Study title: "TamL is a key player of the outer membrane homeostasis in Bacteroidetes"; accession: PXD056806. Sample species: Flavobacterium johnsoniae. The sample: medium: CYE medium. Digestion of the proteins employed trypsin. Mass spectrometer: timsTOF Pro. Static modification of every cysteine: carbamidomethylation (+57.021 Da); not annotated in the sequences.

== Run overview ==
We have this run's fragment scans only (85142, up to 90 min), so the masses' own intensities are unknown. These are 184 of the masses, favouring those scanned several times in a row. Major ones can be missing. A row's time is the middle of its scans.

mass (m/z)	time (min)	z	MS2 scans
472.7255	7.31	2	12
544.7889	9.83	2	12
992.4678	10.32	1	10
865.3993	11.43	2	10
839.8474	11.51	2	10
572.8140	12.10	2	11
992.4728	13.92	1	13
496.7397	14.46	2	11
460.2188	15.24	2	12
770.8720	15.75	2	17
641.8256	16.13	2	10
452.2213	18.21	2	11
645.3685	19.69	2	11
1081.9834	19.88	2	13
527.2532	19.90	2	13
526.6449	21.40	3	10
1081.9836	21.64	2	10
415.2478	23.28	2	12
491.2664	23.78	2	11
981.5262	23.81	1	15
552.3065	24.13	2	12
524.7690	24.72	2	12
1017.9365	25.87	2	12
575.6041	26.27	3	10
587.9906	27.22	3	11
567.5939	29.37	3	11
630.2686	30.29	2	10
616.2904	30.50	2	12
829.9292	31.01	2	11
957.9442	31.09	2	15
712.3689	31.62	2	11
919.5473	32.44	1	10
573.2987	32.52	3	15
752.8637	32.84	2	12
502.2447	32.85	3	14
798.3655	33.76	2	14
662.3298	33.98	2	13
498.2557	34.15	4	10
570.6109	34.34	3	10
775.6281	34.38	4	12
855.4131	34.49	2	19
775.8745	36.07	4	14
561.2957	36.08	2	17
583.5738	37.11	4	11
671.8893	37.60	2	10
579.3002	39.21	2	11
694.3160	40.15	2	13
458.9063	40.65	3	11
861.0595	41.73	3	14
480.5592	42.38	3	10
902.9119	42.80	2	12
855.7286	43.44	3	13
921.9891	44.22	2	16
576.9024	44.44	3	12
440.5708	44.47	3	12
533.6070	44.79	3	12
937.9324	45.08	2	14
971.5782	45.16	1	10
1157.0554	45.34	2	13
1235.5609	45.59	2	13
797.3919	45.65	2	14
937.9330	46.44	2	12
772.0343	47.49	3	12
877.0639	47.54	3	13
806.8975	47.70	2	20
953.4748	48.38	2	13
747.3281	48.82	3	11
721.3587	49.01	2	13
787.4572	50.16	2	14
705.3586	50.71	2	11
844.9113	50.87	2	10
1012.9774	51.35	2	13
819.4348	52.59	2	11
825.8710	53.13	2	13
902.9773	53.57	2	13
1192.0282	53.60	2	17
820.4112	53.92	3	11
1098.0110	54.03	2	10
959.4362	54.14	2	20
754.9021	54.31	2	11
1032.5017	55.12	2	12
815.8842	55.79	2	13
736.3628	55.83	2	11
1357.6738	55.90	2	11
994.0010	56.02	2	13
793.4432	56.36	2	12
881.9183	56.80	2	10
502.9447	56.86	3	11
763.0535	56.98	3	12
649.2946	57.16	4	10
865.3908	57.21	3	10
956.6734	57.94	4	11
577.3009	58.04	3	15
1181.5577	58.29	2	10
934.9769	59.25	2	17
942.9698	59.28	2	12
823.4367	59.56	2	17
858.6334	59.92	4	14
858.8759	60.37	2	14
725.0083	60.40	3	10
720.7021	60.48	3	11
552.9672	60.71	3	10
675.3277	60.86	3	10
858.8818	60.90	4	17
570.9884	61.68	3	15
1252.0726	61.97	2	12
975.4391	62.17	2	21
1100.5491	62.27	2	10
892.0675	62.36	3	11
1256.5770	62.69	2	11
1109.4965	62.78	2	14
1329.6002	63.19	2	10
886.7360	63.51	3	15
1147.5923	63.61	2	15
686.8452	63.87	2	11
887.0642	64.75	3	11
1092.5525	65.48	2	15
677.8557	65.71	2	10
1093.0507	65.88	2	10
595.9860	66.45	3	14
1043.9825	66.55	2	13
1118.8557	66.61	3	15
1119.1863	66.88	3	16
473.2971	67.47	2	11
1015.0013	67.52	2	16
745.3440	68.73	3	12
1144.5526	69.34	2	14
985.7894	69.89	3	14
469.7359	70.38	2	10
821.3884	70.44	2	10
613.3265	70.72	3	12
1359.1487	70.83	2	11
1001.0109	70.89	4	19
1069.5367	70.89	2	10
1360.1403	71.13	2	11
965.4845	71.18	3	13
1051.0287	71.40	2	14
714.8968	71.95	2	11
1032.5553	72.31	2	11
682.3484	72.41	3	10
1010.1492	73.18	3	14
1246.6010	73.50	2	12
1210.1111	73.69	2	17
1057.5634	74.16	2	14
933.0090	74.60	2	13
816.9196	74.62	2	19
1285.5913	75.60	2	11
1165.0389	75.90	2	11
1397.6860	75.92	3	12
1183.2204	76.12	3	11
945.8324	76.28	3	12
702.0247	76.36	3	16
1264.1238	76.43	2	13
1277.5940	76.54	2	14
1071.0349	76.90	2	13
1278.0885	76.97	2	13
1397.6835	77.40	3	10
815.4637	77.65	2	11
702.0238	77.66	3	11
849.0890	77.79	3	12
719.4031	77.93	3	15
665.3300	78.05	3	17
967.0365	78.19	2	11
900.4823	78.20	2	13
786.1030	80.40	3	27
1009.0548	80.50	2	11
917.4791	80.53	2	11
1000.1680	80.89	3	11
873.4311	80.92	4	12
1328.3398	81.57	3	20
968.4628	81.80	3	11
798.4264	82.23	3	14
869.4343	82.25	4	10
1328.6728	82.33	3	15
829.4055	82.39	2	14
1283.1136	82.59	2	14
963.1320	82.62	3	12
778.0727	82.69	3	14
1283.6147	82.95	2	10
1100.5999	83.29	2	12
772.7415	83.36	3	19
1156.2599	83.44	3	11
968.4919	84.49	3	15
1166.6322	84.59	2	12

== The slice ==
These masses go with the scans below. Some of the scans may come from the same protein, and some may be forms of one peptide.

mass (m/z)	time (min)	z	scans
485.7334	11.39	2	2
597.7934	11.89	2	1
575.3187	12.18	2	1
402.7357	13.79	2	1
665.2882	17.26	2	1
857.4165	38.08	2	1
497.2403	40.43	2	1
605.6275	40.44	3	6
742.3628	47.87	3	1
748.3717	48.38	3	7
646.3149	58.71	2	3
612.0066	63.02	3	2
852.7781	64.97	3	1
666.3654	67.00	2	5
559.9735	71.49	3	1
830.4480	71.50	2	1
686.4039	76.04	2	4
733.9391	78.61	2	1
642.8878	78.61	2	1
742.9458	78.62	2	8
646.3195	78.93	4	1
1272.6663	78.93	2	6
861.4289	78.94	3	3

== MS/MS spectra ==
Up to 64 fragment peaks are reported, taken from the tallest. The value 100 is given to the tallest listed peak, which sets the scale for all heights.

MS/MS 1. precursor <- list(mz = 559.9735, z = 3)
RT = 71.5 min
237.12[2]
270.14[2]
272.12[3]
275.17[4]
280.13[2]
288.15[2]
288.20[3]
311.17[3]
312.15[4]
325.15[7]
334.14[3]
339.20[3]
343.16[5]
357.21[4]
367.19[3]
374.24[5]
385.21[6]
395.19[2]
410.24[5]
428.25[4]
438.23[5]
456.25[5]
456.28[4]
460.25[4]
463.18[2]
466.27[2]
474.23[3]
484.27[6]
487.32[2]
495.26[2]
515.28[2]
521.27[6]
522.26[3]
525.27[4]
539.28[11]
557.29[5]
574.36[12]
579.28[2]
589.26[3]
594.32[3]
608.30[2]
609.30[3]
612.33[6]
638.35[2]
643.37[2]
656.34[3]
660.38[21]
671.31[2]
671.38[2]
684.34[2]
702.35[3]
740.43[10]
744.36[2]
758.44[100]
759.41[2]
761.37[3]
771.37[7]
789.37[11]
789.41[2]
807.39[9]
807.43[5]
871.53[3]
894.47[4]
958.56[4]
Shortlist:
- EVNITYSLPSSLVQK (prob. 99%)
Protein: SusC-like TonB-dependent receptor (Fjoh_0403, A5FMY7)
Annotated peaks: {"internal PSS": 272.12, "y2": 275.17, "b3-H2O": 325.15, "b3": 343.16, "y3-NH3": 357.21, "y3": 374.24, "internal SLPS": 385.21, "a4": 428.25, "b4-H2O": 438.23, "b4": 456.25, "internal PSSLV": 484.27, "y4": 487.32, "b5-H2O": 539.28, "b5": 557.29, "y5": 574.36, "internal PSSLVQ": 612.33, "y6-H2O": 643.37, "b6-H2O": 702.35, "y7-H2O": 740.43, "y7": 758.44, "b7-H2O": 789.37, "b7": 807.39, "y8": 871.53, "y9": 958.56}

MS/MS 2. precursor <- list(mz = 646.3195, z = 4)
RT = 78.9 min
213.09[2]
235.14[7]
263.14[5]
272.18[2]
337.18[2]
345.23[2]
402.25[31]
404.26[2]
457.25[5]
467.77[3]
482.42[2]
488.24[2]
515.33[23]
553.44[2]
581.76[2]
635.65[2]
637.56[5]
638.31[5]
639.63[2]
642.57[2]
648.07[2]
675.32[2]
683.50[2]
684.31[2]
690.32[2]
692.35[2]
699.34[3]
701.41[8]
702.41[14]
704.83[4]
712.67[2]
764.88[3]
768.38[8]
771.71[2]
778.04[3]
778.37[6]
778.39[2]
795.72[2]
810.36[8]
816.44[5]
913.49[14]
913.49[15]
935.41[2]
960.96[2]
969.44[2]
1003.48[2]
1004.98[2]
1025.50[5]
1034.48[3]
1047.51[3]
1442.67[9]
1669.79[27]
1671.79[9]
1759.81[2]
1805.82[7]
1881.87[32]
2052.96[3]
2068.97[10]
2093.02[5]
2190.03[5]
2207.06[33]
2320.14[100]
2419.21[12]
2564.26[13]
Shortlist: unassigned

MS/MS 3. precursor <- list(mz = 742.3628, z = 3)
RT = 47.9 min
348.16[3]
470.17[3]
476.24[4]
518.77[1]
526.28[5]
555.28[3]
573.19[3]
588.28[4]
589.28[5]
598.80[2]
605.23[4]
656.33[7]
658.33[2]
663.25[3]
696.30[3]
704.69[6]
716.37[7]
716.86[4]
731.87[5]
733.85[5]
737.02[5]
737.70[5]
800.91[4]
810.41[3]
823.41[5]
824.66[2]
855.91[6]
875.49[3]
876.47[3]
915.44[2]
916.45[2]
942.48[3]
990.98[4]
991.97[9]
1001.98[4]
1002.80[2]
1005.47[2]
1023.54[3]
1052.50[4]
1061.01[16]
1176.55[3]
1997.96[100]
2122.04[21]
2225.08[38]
Shortlist:
- NIND(-18.01)GEAVRVPYSTATGYTSK (prob. 20%)
- NINDGE(-18.01)AVRVPYSTATGYTSK (prob. 15%)
Protein: SusC-like TonB-dependent receptor (Fjoh_0403, A5FMY7), if the peptide is right
Annotated peaks (best match): {"internal PYS": 348.16, "b9²⁺": 476.24, "y5": 555.28, "y11²⁺": 588.28, "y6": 656.33, "b7": 696.30, "y15²⁺": 800.91, "y8-H2O": 810.41, "b17-NH3²⁺": 855.91, "y9": 915.44, "y19-NH3²⁺": 990.98, "y19": 1997.96, "prec": 2225.08}

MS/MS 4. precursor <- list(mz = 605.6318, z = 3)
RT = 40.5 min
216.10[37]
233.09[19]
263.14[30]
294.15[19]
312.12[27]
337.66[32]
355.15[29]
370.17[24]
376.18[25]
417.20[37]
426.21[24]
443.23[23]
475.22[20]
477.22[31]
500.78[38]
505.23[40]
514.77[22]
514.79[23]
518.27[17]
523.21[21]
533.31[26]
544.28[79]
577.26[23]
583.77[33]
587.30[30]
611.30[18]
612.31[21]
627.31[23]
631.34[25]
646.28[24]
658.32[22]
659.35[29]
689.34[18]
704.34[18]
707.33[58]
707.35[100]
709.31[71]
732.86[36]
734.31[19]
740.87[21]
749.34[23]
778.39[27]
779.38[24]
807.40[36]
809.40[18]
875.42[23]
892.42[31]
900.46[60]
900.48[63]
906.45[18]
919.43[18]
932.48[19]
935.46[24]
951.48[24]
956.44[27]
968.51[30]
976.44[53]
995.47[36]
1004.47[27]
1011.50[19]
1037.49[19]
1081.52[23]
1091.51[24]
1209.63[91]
Shortlist:
- TAYSTGGAITNAYTNGPR (prob. 90%)
Protein: SusC-like TonB-dependent receptor (Fjoh_0403, A5FMY7)
Annotated peaks: {"internal TGG": 216.10, "internal TNGP": 370.17, "y4-NH3": 426.21, "y4": 443.23, "y5": 544.28, "y6-H2O": 689.34, "y6": 707.35, "b8": 709.31, "y7": 778.39, "y8": 892.42, "y9-NH3": 976.44, "b11": 1037.49}

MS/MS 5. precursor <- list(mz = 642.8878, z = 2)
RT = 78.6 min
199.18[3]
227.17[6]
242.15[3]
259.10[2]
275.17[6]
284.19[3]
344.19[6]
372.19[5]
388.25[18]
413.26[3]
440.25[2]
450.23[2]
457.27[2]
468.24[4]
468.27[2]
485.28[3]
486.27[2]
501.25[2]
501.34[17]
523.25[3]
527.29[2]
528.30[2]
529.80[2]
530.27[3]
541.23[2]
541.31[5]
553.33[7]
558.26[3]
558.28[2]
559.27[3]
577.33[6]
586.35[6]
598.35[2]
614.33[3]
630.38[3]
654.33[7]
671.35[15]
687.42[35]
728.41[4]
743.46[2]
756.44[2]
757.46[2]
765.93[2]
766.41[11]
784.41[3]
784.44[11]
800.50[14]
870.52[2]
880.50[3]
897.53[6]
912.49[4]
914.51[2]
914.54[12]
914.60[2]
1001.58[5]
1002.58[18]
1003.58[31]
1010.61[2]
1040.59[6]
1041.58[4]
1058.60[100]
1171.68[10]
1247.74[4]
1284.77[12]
Shortlist:
- LIGSNLWIIQK (prob. 99%)
Protein: SusC-like TonB-dependent receptor (Fjoh_0403, A5FMY7)
Annotated peaks: {"a2": 199.18, "b2": 227.17, "internal IQ": 242.15, "internal GSN": 259.10, "y2": 275.17, "b3": 284.19, "internal IGSN": 372.19, "y3": 388.25, "b5-NH3": 468.24, "b5": 485.28, "y4": 501.34, "internal NLWI": 527.29, "y9²⁺": 529.80, "internal WIIQ": 541.31, "y10-H2O²⁺": 577.33, "y10²⁺": 586.35, "b6": 598.35, "y5": 687.42, "a7": 756.44, "b7-H2O": 766.41, "b7": 784.44, "y6": 800.50, "b8-NH3": 880.50, "b8": 897.53, "y7": 914.54, "y8": 1001.58, "b9": 1010.61, "y9-H2O": 1040.59, "y9-NH3": 1041.58, "y9": 1058.60, "y10": 1171.68, "prec": 1284.77}

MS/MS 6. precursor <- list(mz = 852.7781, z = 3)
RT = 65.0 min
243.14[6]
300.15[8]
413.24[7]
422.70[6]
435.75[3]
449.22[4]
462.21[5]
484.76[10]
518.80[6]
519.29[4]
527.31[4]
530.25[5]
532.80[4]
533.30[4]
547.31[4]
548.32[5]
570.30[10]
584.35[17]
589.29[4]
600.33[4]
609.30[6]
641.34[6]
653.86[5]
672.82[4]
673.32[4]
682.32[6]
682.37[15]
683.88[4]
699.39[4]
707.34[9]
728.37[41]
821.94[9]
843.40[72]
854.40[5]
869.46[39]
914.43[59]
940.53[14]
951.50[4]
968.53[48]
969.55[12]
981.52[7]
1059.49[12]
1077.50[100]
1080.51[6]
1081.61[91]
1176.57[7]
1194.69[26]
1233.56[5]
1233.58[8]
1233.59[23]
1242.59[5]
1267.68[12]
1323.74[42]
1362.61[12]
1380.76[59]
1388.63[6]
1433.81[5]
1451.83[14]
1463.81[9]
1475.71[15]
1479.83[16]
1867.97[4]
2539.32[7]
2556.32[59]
Shortlist:
- RNTLVNGGGVILEGVYADGTPNT(-18.01)TR (prob. 40%)
- RNTLVNGGGVILEGVYADGTPNTT(-18.01)R (prob. 40%)
- RNTLVNGGGVILEGVYADGT(-18.01)PNTTR (prob. 5%)
Protein: SusC-like TonB-dependent receptor (Fjoh_0403, A5FMY7)
Annotated peaks (best match): {"internal LE": 243.14, "internal ILEG": 413.24, "b10²⁺": 484.76, "y10-H2O²⁺": 530.25, "b11-NH3²⁺": 532.80, "b11-NH3²⁺ isotope": 533.30, "y5": 570.30, "b5": 584.35, "b13-NH3²⁺": 653.86, "y13-H2O²⁺": 672.82, "y13-H2O²⁺ isotope": 673.32, "b14-NH3²⁺": 682.37, "y7": 728.37, "y8": 843.40, "b9": 869.46, "y9": 914.43, "a10": 940.53, "b10-NH3": 951.50, "b10": 968.53, "y10-H2O": 1059.49, "y10": 1077.50, "b11": 1081.61, "y11": 1176.57, "b12": 1194.69, "y12": 1233.59, "b13": 1323.74, "b14": 1380.76, "a15": 1451.83, "y14": 1475.71, "b15": 1479.83, "b19-H2O": 1867.97, "prec": 2556.32}

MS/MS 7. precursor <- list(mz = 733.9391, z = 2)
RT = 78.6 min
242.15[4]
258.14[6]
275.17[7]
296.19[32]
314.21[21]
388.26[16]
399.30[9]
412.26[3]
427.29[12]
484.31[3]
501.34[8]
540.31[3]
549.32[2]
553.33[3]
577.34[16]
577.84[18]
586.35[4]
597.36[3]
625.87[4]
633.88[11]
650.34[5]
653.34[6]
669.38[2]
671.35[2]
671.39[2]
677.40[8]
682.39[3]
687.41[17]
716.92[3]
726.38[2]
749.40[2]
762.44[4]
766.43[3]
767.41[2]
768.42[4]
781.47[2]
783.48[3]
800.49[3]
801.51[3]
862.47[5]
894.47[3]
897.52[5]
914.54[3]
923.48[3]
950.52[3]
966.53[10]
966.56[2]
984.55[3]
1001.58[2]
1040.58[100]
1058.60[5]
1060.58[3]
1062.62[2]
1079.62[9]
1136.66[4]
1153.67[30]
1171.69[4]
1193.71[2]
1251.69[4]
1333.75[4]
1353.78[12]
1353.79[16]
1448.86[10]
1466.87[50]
Shortlist: none found

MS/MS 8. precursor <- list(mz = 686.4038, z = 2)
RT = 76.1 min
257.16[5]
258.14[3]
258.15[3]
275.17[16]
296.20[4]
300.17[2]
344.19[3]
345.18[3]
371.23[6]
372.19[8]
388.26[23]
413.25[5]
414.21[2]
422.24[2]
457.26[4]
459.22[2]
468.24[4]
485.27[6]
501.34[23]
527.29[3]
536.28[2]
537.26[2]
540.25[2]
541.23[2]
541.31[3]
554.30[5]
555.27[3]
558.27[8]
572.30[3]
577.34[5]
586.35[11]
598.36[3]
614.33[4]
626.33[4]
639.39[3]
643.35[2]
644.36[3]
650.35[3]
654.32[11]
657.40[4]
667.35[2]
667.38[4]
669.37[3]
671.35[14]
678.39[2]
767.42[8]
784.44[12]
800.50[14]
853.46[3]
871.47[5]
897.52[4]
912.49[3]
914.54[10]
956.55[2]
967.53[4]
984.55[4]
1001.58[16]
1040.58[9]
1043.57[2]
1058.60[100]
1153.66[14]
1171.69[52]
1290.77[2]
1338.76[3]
Compared with scan 5, the neutral mass is about 87.03 Da heavier. The peaks in common include scan 5's y3, y4, y6, y7, y8, y9, y10 and y10²⁺. Moved by the same mass: scan 5's b3 to 371.23 (b4 here), b5 to 572.30 (b6 here), b7 to 871.47 (b8 here), b8 to 984.55 (b9 here).
Shortlist:
- SLIGSNLWIIQK (prob. 99%)
Protein: SusC-like TonB-dependent receptor (Fjoh_0403, A5FMY7)
Annotated peaks: {"y2-H2O": 257.16, "y2-NH3": 258.15, "y2": 275.17, "b3-H2O": 296.20, "internal LW": 300.17, "b4": 371.23, "internal IGSN": 372.19, "y3": 388.26, "internal NLW": 414.21, "y4": 501.34, "internal WIIQ": 541.31, "b6-H2O": 554.30, "b6-NH3": 555.27, "b6": 572.30, "y10-H2O²⁺": 577.34, "y10²⁺": 586.35, "b7-H2O": 667.38, "y6": 800.50, "b8-H2O": 853.46, "b8": 871.47, "y7-NH3": 897.52, "y7": 914.54, "a9": 956.55, "b9-NH3": 967.53, "b9": 984.55, "y8": 1001.58, "y9": 1058.60, "y10-H2O": 1153.66, "y10": 1171.69}

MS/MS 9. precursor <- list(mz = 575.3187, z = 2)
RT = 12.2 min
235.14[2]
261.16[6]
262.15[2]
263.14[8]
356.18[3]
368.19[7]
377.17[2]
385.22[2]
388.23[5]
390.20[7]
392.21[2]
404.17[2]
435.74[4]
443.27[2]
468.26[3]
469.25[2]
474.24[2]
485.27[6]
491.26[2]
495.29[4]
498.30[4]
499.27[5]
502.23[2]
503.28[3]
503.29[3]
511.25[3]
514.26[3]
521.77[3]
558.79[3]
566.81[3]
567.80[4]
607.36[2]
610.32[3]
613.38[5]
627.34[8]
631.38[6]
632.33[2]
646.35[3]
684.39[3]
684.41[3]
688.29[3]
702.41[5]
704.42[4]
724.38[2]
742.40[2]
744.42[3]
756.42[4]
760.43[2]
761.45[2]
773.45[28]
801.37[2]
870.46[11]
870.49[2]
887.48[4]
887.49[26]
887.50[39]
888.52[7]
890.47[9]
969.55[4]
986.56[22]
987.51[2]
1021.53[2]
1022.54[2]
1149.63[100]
Shortlist:
- YVNAAKIENK (prob. 99%)
Protein: SusC-like TonB-dependent receptor (Fjoh_0403, A5FMY7)
Annotated peaks: {"a2": 235.14, "y2": 261.16, "b2": 263.14, "internal NAAK": 385.22, "y3": 390.20, "y8-NH3²⁺": 435.74, "y4-H2O": 485.27, "b5-NH3": 502.23, "y4": 503.28, "prec-NH3²⁺": 566.81, "y5": 631.38, "y6": 702.41, "y7-NH3": 756.42, "b7": 760.43, "y7": 773.45, "y8": 887.49, "y9": 986.56, "prec": 1149.63}

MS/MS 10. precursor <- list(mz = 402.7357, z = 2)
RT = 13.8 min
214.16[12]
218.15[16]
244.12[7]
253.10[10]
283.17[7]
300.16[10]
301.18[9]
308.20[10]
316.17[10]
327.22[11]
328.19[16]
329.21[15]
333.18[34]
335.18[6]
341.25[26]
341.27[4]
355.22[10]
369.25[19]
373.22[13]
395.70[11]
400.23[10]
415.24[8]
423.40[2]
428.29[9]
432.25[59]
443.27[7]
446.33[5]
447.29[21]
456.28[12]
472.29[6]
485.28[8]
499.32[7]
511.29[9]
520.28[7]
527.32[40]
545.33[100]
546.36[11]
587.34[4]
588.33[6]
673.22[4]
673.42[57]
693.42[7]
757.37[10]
Shortlist:
- MKLVDAK (prob. 99%)
Protein: SusC-like TonB-dependent receptor (Fjoh_0403, A5FMY7)
Annotated peaks: {"y2": 218.15, "internal LVD": 328.19, "y3": 333.18, "internal KLV": 341.25, "b3-H2O": 355.22, "b3": 373.22, "y4": 432.25, "internal KLVD": 456.28, "b4": 472.29, "y5-H2O": 527.32, "y5": 545.33, "y6": 673.42}

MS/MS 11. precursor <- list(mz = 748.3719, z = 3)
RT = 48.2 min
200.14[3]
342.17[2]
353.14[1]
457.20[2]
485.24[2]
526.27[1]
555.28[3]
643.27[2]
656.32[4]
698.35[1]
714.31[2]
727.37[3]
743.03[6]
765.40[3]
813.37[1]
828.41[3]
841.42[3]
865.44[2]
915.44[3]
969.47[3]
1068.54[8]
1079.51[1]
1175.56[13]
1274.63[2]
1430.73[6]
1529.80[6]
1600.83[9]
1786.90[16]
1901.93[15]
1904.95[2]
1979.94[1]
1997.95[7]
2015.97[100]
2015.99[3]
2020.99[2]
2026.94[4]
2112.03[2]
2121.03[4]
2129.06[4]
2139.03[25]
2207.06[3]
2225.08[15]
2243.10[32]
Shortlist:
- NINDGEAVRVPYSTATGYTSK (prob. 99%)
Protein: SusC-like TonB-dependent receptor (Fjoh_0403, A5FMY7)
Annotated peaks: {"a2": 200.14, "b3": 342.17, "b4": 457.20, "b9²⁺": 485.24, "b10-NH3²⁺": 526.27, "y5": 555.28, "b6": 643.27, "y6": 656.32, "b7": 714.31, "y7": 727.37, "y14²⁺": 765.40, "b8": 813.37, "y8": 828.41, "y16²⁺": 865.44, "y9": 915.44, "b9": 969.47, "b10": 1068.54, "y11": 1175.56, "y12": 1274.63, "y13": 1430.73, "y14": 1529.80, "y15": 1600.83, "y17": 1786.90, "y18": 1901.93, "y19-H2O": 1997.95, "y19": 2015.97, "y20-NH3": 2112.03, "y20": 2129.06, "prec": 2243.10}

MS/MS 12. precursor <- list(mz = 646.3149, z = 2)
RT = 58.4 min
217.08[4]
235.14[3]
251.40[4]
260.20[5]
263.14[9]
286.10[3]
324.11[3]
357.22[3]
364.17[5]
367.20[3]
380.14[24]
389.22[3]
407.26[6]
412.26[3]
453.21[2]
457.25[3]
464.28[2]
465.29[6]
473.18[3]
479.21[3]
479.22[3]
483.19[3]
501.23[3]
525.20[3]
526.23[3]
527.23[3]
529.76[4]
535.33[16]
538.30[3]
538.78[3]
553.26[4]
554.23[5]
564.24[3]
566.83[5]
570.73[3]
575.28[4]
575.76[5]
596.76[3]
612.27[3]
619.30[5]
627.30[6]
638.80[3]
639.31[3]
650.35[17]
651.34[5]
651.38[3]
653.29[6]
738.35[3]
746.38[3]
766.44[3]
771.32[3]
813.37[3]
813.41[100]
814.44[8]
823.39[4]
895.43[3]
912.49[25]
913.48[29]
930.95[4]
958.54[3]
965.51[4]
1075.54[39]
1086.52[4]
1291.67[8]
Shortlist:
- SQ(+0.98)YVYDAGFIK (prob. 95%)
Protein: SusC-like TonB-dependent receptor (Fjoh_0403, A5FMY7)
Annotated peaks: {"b2": 217.08, "y2": 260.20, "internal YV": 263.14, "b3": 380.14, "internal AGFI": 389.22, "y3": 407.26, "y4": 464.28, "b4": 479.21, "y9-NH3²⁺": 529.76, "y5": 535.33, "y6": 650.35, "y7": 813.41, "y8": 912.49, "y9": 1075.54}

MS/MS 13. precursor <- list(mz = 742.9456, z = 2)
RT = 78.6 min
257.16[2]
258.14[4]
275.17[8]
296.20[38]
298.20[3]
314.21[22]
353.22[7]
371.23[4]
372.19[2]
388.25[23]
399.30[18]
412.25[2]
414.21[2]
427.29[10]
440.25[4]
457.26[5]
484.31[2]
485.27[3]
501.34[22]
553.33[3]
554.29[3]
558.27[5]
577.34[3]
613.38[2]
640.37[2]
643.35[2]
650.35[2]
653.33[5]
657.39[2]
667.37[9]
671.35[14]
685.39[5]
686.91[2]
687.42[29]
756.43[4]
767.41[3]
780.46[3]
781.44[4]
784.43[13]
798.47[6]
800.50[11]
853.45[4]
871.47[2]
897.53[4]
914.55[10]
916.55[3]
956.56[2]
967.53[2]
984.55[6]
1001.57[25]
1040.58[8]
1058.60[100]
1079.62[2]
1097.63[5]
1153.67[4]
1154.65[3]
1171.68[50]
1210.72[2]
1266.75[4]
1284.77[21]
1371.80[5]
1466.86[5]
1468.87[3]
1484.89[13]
Compared with scan 8, this peptide measures about 113.08 Da heavier. Recurring here: scan 8's y2, y3, y4, y6, y7, y8, y9 and y10. Shifted by that mass: that scan's b4 to 484.31 (b5 here), b6 to 685.39 (b7 here), b8 to 984.55 (b9 here), b9 to 1097.63 (b10 here).
Shortlist:
- ISLIGSNLWIIQK (prob. 99%)
Protein: SusC-like TonB-dependent receptor (Fjoh_0403, A5FMY7)
Annotated peaks: {"y2-H2O": 257.16, "y2-NH3": 258.14, "y2": 275.17, "b3-H2O": 296.20, "b3": 314.21, "y3-NH3": 371.23, "internal IGSN": 372.19, "y3": 388.25, "a4": 399.30, "internal NLW": 414.21, "b4": 427.29, "b5": 484.31, "y4": 501.34, "b6-H2O": 553.33, "y10-H2O²⁺": 577.34, "a7": 657.39, "b7-H2O": 667.37, "b7": 685.39, "y5": 687.42, "b8-H2O": 780.46, "b8-NH3": 781.44, "b8": 798.47, "y6": 800.50, "y7-NH3": 897.53, "y7": 914.55, "b9-NH3": 967.53, "b9": 984.55, "y8": 1001.57, "y9-H2O": 1040.58, "y9": 1058.60, "b10-H2O": 1079.62, "b10": 1097.63, "y10-H2O": 1153.67, "y10-NH3": 1154.65, "y10": 1171.68, "b11": 1210.72, "y11-H2O": 1266.75, "y11": 1284.77, "y12": 1371.80, "prec": 1484.89}

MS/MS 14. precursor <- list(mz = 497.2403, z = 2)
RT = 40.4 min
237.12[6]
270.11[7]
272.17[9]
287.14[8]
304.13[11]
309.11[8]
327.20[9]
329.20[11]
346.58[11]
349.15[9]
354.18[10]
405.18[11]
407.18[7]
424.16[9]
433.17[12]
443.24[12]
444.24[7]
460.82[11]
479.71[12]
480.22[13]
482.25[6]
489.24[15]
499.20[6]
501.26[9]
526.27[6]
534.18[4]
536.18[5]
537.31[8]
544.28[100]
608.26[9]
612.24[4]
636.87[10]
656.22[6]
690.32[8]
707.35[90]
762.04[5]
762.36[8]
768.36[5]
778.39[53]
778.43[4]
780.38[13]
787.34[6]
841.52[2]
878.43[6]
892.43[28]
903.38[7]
Compared with scan 4, the neutral mass is about 821.41 Da lighter. Recurring here: that scan's y4, y5, y6, y7 and y8.
Shortlist:
- TNAYTNGPR (prob. 99%)
Protein: SusC-like TonB-dependent receptor (Fjoh_0403, A5FMY7)
Annotated peaks: {"b3-NH3": 270.11, "b3": 287.14, "y3": 329.20, "y6²⁺": 354.18, "b4-NH3": 433.17, "y4": 443.24, "y5": 544.28, "y6-NH3": 690.32, "y6": 707.35, "y7": 778.39, "y8": 892.43}

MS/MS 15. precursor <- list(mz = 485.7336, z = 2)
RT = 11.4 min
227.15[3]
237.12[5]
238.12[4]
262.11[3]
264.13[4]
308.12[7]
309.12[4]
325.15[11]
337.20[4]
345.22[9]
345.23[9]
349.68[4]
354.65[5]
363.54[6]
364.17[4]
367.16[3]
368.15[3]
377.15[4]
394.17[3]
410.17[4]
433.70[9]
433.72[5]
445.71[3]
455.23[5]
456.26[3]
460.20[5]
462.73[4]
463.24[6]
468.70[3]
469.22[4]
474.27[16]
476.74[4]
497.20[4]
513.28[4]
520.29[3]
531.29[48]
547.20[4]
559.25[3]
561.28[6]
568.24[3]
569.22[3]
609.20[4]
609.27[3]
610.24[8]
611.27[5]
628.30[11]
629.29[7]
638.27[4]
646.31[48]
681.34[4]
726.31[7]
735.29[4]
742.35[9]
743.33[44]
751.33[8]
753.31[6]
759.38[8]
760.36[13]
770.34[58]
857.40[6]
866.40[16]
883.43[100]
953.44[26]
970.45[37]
Shortlist:
- N(-17.03)INDGEAVR (prob. 55%)
- NIN(-17.03)DGEAVR (prob. 15%)
Protein: SusC-like TonB-dependent receptor (Fjoh_0403, A5FMY7), if the peptide is right
Annotated peaks (best match): {"b3-NH3": 308.12, "b3": 325.15, "y3": 345.23, "y4-H2O": 456.26, "y4": 474.27, "prec-H2O²⁺": 476.74, "b5": 497.20, "y5-H2O": 513.28, "y5": 531.29, "y6-H2O": 628.30, "y6-NH3": 629.29, "y6": 646.31, "y7-H2O": 742.35, "y7-NH3": 743.33, "y7": 760.36}

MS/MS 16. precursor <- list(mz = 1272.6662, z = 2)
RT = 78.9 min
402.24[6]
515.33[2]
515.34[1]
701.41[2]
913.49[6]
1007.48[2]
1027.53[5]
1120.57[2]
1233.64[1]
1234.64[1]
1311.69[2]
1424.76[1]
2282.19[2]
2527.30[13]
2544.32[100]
Shortlist:
- YVINTSTNNIIGNINPDWIGGIR (prob. 90%)
Protein: SusC-like TonB-dependent receptor (Fjoh_0403, A5FMY7)
Annotated peaks: {"y4": 402.24, "y5": 515.33, "y6": 701.41, "y8": 913.49, "b9": 1007.48, "y9": 1027.53, "b10": 1120.57, "b11": 1233.64, "b11 isotope": 1234.64, "y12": 1311.69, "y13": 1424.76, "y21": 2282.19, "prec": 2544.32}

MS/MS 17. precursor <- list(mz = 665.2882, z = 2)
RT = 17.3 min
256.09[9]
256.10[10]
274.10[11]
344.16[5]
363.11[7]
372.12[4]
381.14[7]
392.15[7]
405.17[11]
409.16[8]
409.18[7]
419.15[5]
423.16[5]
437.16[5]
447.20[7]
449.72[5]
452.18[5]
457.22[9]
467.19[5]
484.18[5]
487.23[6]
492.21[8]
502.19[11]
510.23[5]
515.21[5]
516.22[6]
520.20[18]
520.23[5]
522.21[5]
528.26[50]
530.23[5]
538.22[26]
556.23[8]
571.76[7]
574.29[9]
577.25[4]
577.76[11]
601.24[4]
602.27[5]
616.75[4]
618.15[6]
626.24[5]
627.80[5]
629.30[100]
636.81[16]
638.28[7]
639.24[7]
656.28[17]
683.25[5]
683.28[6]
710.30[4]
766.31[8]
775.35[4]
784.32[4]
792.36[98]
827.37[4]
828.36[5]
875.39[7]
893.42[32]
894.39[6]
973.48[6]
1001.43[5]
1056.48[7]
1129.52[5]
Shortlist:
- GTDYTYTAD(-18.01)GQR (prob. 80%)
Protein: SusC-like TonB-dependent receptor (Fjoh_0403, A5FMY7), if the peptide is right
Annotated peaks: {"b3-H2O": 256.09, "b3": 274.10, "b4-H2O": 419.15, "b4": 437.16, "y8²⁺": 447.20, "y4": 457.22, "b5-H2O": 520.20, "y9-NH3²⁺": 520.23, "y5": 528.26, "b5": 538.22, "y10-H2O²⁺": 577.25, "y6": 629.30, "prec-H2O²⁺": 656.28, "y7-NH3": 775.35, "b7-H2O": 784.32, "y7": 792.36, "y8-H2O": 875.39, "y8": 893.42, "y9": 1056.48}

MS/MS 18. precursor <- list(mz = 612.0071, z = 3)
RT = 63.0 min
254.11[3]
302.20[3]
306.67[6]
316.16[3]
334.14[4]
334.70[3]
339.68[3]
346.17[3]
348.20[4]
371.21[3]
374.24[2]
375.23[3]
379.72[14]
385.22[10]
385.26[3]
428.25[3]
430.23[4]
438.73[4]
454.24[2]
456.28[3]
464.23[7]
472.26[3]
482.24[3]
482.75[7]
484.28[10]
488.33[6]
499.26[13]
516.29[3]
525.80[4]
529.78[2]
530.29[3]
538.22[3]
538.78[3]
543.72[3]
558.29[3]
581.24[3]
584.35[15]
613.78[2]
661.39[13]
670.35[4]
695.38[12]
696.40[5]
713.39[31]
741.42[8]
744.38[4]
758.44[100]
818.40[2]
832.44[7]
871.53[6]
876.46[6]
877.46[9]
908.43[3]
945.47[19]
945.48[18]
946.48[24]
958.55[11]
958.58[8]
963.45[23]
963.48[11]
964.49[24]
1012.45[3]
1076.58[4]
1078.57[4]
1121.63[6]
Relative to scan 1, the neutral mass is about 156.10 Da heavier. The peaks in common include scan 1's y3, y7, y8 and y9. Shifted by that mass: scan 1's b3 to 499.26 (b4 here), b5 to 713.39 (b6 here), b7 to 963.48 (b8 here).
Shortlist:
- REVNITYSLPSSLVQK (prob. 99%)
Protein: SusC-like TonB-dependent receptor (Fjoh_0403, A5FMY7)
Annotated peaks: {"b5²⁺": 306.67, "b6-H2O²⁺": 348.20, "y7-NH3²⁺": 371.21, "y3": 374.24, "y7²⁺": 379.72, "b3": 385.22, "b7-NH3²⁺": 430.23, "b7²⁺": 438.73, "b8²⁺": 482.24, "b4": 499.26, "b9-H2O²⁺": 529.78, "b9-NH3²⁺": 530.29, "y6": 661.39, "b6-H2O": 695.38, "b6": 713.39, "y7-NH3": 741.42, "y7": 758.44, "y8": 871.53, "b7": 876.46, "b8-H2O": 945.48, "y9": 958.55, "b8": 963.48, "b9": 1076.58, "y10": 1121.63}

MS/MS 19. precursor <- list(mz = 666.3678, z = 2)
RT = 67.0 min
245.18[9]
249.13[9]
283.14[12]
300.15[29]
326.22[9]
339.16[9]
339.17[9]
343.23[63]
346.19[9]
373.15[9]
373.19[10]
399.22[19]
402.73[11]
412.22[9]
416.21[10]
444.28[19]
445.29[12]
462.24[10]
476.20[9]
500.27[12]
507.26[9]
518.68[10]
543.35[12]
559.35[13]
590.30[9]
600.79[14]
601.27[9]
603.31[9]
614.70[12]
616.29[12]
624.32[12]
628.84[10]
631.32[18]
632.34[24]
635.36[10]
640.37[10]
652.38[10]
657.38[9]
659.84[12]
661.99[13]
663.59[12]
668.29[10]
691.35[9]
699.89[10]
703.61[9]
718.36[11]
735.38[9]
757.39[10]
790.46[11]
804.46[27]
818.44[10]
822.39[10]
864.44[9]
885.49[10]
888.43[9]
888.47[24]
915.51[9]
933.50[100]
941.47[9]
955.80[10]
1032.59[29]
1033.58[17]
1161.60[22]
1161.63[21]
Shortlist:
- GIEVQ(+0.98)FNVTPVK (prob. 99%)
Protein: SusC-like TonB-dependent receptor (Fjoh_0403, A5FMY7)
Annotated peaks: {"b3": 300.15, "y3": 343.23, "b4": 399.22, "y7²⁺": 402.73, "y4": 444.28, "y5": 543.35, "y11-H2O²⁺": 628.84, "y6-NH3": 640.37, "y6": 657.38, "y7": 804.46, "b8": 888.43, "y8": 933.50, "y9": 1032.59, "y10": 1161.60}

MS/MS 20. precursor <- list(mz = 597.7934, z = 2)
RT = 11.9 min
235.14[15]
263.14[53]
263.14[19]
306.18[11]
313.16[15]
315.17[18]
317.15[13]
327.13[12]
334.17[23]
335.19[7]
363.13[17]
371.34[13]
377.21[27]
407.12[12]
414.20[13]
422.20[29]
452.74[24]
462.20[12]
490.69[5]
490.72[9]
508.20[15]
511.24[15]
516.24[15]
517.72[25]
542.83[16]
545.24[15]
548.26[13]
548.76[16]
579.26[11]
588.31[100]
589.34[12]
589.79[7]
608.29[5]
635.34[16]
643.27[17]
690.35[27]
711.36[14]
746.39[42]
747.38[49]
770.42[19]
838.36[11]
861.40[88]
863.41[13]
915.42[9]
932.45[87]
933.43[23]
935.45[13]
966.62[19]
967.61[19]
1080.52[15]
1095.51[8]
Shortlist:
- VYADGTPNTTR (prob. 99%)
Protein: SusC-like TonB-dependent receptor (Fjoh_0403, A5FMY7)
Annotated peaks: {"a2": 235.14, "b2": 263.14, "a3": 306.18, "internal NTT": 317.15, "b3": 334.17, "y3": 377.21, "internal TPNT": 414.20, "y8-H2O²⁺": 422.20, "y10²⁺": 548.26, "y10²⁺ isotope": 548.76, "y5": 588.31, "y7": 746.39, "y8": 861.40, "y9-NH3": 915.42, "y9": 932.45, "y10": 1095.51}

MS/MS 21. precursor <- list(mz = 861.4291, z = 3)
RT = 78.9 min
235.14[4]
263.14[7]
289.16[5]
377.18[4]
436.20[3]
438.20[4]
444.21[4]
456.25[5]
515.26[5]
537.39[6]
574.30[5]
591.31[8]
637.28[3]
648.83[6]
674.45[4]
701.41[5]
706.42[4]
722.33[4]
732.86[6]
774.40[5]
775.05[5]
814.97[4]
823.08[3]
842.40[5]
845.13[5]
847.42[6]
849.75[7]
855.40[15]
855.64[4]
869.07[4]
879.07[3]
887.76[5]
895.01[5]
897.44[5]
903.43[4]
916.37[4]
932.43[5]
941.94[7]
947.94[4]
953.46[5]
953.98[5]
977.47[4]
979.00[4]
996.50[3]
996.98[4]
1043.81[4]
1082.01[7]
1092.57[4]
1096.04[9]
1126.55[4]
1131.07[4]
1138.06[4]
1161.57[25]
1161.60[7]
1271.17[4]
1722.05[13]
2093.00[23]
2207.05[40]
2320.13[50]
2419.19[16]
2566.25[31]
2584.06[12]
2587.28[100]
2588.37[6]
Shortlist: no peptide assigned

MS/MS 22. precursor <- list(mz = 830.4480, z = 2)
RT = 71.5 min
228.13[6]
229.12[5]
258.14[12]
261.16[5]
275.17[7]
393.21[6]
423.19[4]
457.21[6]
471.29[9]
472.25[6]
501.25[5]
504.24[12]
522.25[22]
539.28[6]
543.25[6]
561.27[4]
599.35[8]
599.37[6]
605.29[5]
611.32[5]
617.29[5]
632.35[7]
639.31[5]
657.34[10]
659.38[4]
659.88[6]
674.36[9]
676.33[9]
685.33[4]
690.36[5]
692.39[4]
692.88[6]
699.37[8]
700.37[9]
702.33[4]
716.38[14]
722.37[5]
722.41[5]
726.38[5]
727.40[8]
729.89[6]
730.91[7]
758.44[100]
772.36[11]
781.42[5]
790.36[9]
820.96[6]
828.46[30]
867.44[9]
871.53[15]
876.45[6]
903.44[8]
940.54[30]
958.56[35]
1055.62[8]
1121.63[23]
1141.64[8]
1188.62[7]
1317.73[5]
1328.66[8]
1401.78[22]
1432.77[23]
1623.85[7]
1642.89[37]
Compared with scan 1, this peptide measures about 18.02 Da lighter. Shared peaks include scan 1's y2, y7, y8 and y9. Moved by the same mass: scan 1's b5 to 539.28.
Shortlist:
- EVNIT(-18.01)YSLPSSLVQK (prob. 80%)
- E(-18.01)VNITYSLPSSLVQK (prob. 5%)
Protein: SusC-like TonB-dependent receptor (Fjoh_0403, A5FMY7)
Annotated peaks (best match): {"internal NI": 228.13, "b2": 229.12, "y2-NH3": 258.14, "y2": 275.17, "b5-NH3": 522.25, "b5": 539.28, "y12²⁺": 659.38, "y12²⁺ isotope": 659.88, "b6-NH3": 685.33, "y13²⁺": 716.38, "y7": 758.44, "b7-NH3": 772.36, "y8": 871.53, "y9-H2O": 940.54, "y9": 958.56, "y10": 1121.63, "y12": 1317.73}

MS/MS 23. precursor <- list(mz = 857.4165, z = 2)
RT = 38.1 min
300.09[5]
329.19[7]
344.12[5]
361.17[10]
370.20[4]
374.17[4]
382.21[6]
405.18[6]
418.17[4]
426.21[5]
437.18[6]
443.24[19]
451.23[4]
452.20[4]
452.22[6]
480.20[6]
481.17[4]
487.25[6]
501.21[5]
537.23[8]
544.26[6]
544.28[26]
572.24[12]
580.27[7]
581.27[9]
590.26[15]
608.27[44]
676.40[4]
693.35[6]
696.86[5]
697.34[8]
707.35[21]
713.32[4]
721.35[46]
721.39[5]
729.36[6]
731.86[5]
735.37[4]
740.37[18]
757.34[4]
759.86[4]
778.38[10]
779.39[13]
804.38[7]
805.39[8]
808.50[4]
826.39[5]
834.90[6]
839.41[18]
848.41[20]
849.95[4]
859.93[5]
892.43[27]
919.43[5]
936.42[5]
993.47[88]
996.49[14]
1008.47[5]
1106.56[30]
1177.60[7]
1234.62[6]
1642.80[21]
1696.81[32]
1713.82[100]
Relative to scan 4, the neutral mass is about 101.06 Da lighter. Shared peaks include scan 4's y4, y5, y6, y7 and y8. Moved by the same mass: scan 4's b8 to 608.27 (b7 here).
Shortlist:
- AYSTGGAITNAYTNGPR (prob. 99%)
Protein: SusC-like TonB-dependent receptor (Fjoh_0403, A5FMY7)
Annotated peaks: {"y3": 329.19, "b4-H2O": 405.18, "y4-NH3": 426.21, "y4": 443.24, "a5": 452.22, "b5": 480.20, "b6": 537.23, "y5": 544.28, "b7-H2O": 590.26, "b7": 608.27, "y14²⁺": 696.86, "y6": 707.35, "b8": 721.35, "y15-NH3²⁺": 731.86, "y15²⁺": 740.37, "y7": 778.38, "b9-H2O": 804.38, "prec-H2O²⁺": 848.41, "y8": 892.43, "b10-NH3": 919.43, "y9": 993.47, "y10": 1106.56, "y11": 1177.60, "y12": 1234.62, "y16": 1642.80, "prec": 1713.82}

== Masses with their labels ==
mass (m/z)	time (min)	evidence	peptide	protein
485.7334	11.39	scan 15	N(-17.03)INDGEAVR (uncertain)	SusC-like TonB-dependent receptor (A5FMY7), if the peptide is right
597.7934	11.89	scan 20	VYADGTPNTTR	SusC-like TonB-dependent receptor (A5FMY7)
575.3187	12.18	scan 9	YVNAAKIENK	SusC-like TonB-dependent receptor (A5FMY7)
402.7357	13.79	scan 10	MKLVDAK	SusC-like TonB-dependent receptor (A5FMY7)
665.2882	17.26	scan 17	GTDYTYTAD(-18.01)GQR (uncertain)	SusC-like TonB-dependent receptor (A5FMY7), if the peptide is right
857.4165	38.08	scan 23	AYSTGGAITNAYTNGPR	SusC-like TonB-dependent receptor (A5FMY7)
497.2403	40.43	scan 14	TNAYTNGPR	SusC-like TonB-dependent receptor (A5FMY7)
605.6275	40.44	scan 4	TAYSTGGAITNAYTNGPR	SusC-like TonB-dependent receptor (A5FMY7)
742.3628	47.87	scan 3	NIND(-18.01)GEAVRVPYSTATGYTSK (only a guess)	SusC-like TonB-dependent receptor (A5FMY7), if the peptide is right
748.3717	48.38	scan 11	NINDGEAVRVPYSTATGYTSK	SusC-like TonB-dependent receptor (A5FMY7)
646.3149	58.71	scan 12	SQ(+0.98)YVYDAGFIK	SusC-like TonB-dependent receptor (A5FMY7)
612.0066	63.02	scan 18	REVNITYSLPSSLVQK	SusC-like TonB-dependent receptor (A5FMY7)
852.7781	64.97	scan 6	RNTLVNGGGVILEGVYADGTPNT(-18.01)TR (site uncertain)	SusC-like TonB-dependent receptor (A5FMY7)
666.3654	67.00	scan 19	GIEVQ(+0.98)FNVTPVK	SusC-like TonB-dependent receptor (A5FMY7)
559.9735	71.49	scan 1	EVNITYSLPSSLVQK	SusC-like TonB-dependent receptor (A5FMY7)
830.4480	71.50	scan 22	EVNIT(-18.01)YSLPSSLVQK (site uncertain)	SusC-like TonB-dependent receptor (A5FMY7)
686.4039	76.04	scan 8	SLIGSNLWIIQK	SusC-like TonB-dependent receptor (A5FMY7)
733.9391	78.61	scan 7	unlabelled	-
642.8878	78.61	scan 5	LIGSNLWIIQK	SusC-like TonB-dependent receptor (A5FMY7)
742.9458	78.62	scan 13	ISLIGSNLWIIQK	SusC-like TonB-dependent receptor (A5FMY7)
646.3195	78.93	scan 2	unlabelled	-
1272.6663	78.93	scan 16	YVINTSTNNIIGNINPDWIGGIR	SusC-like TonB-dependent receptor (A5FMY7)
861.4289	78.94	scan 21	unlabelled	-

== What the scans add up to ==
- Scans 1, 4, 5, 6, 8, 9, 10, 11, 12, 13, 14, 16, 18, 19, 20, 22 and 23: 16 peptides of SusC-like TonB-dependent receptor (Fjoh_0403, A5FMY7). These scans cover residues 767-809, 882-904, 954-1007 and 1009-1044 of its 1083 residues. Scans 3, 15 and 17 may belong here too.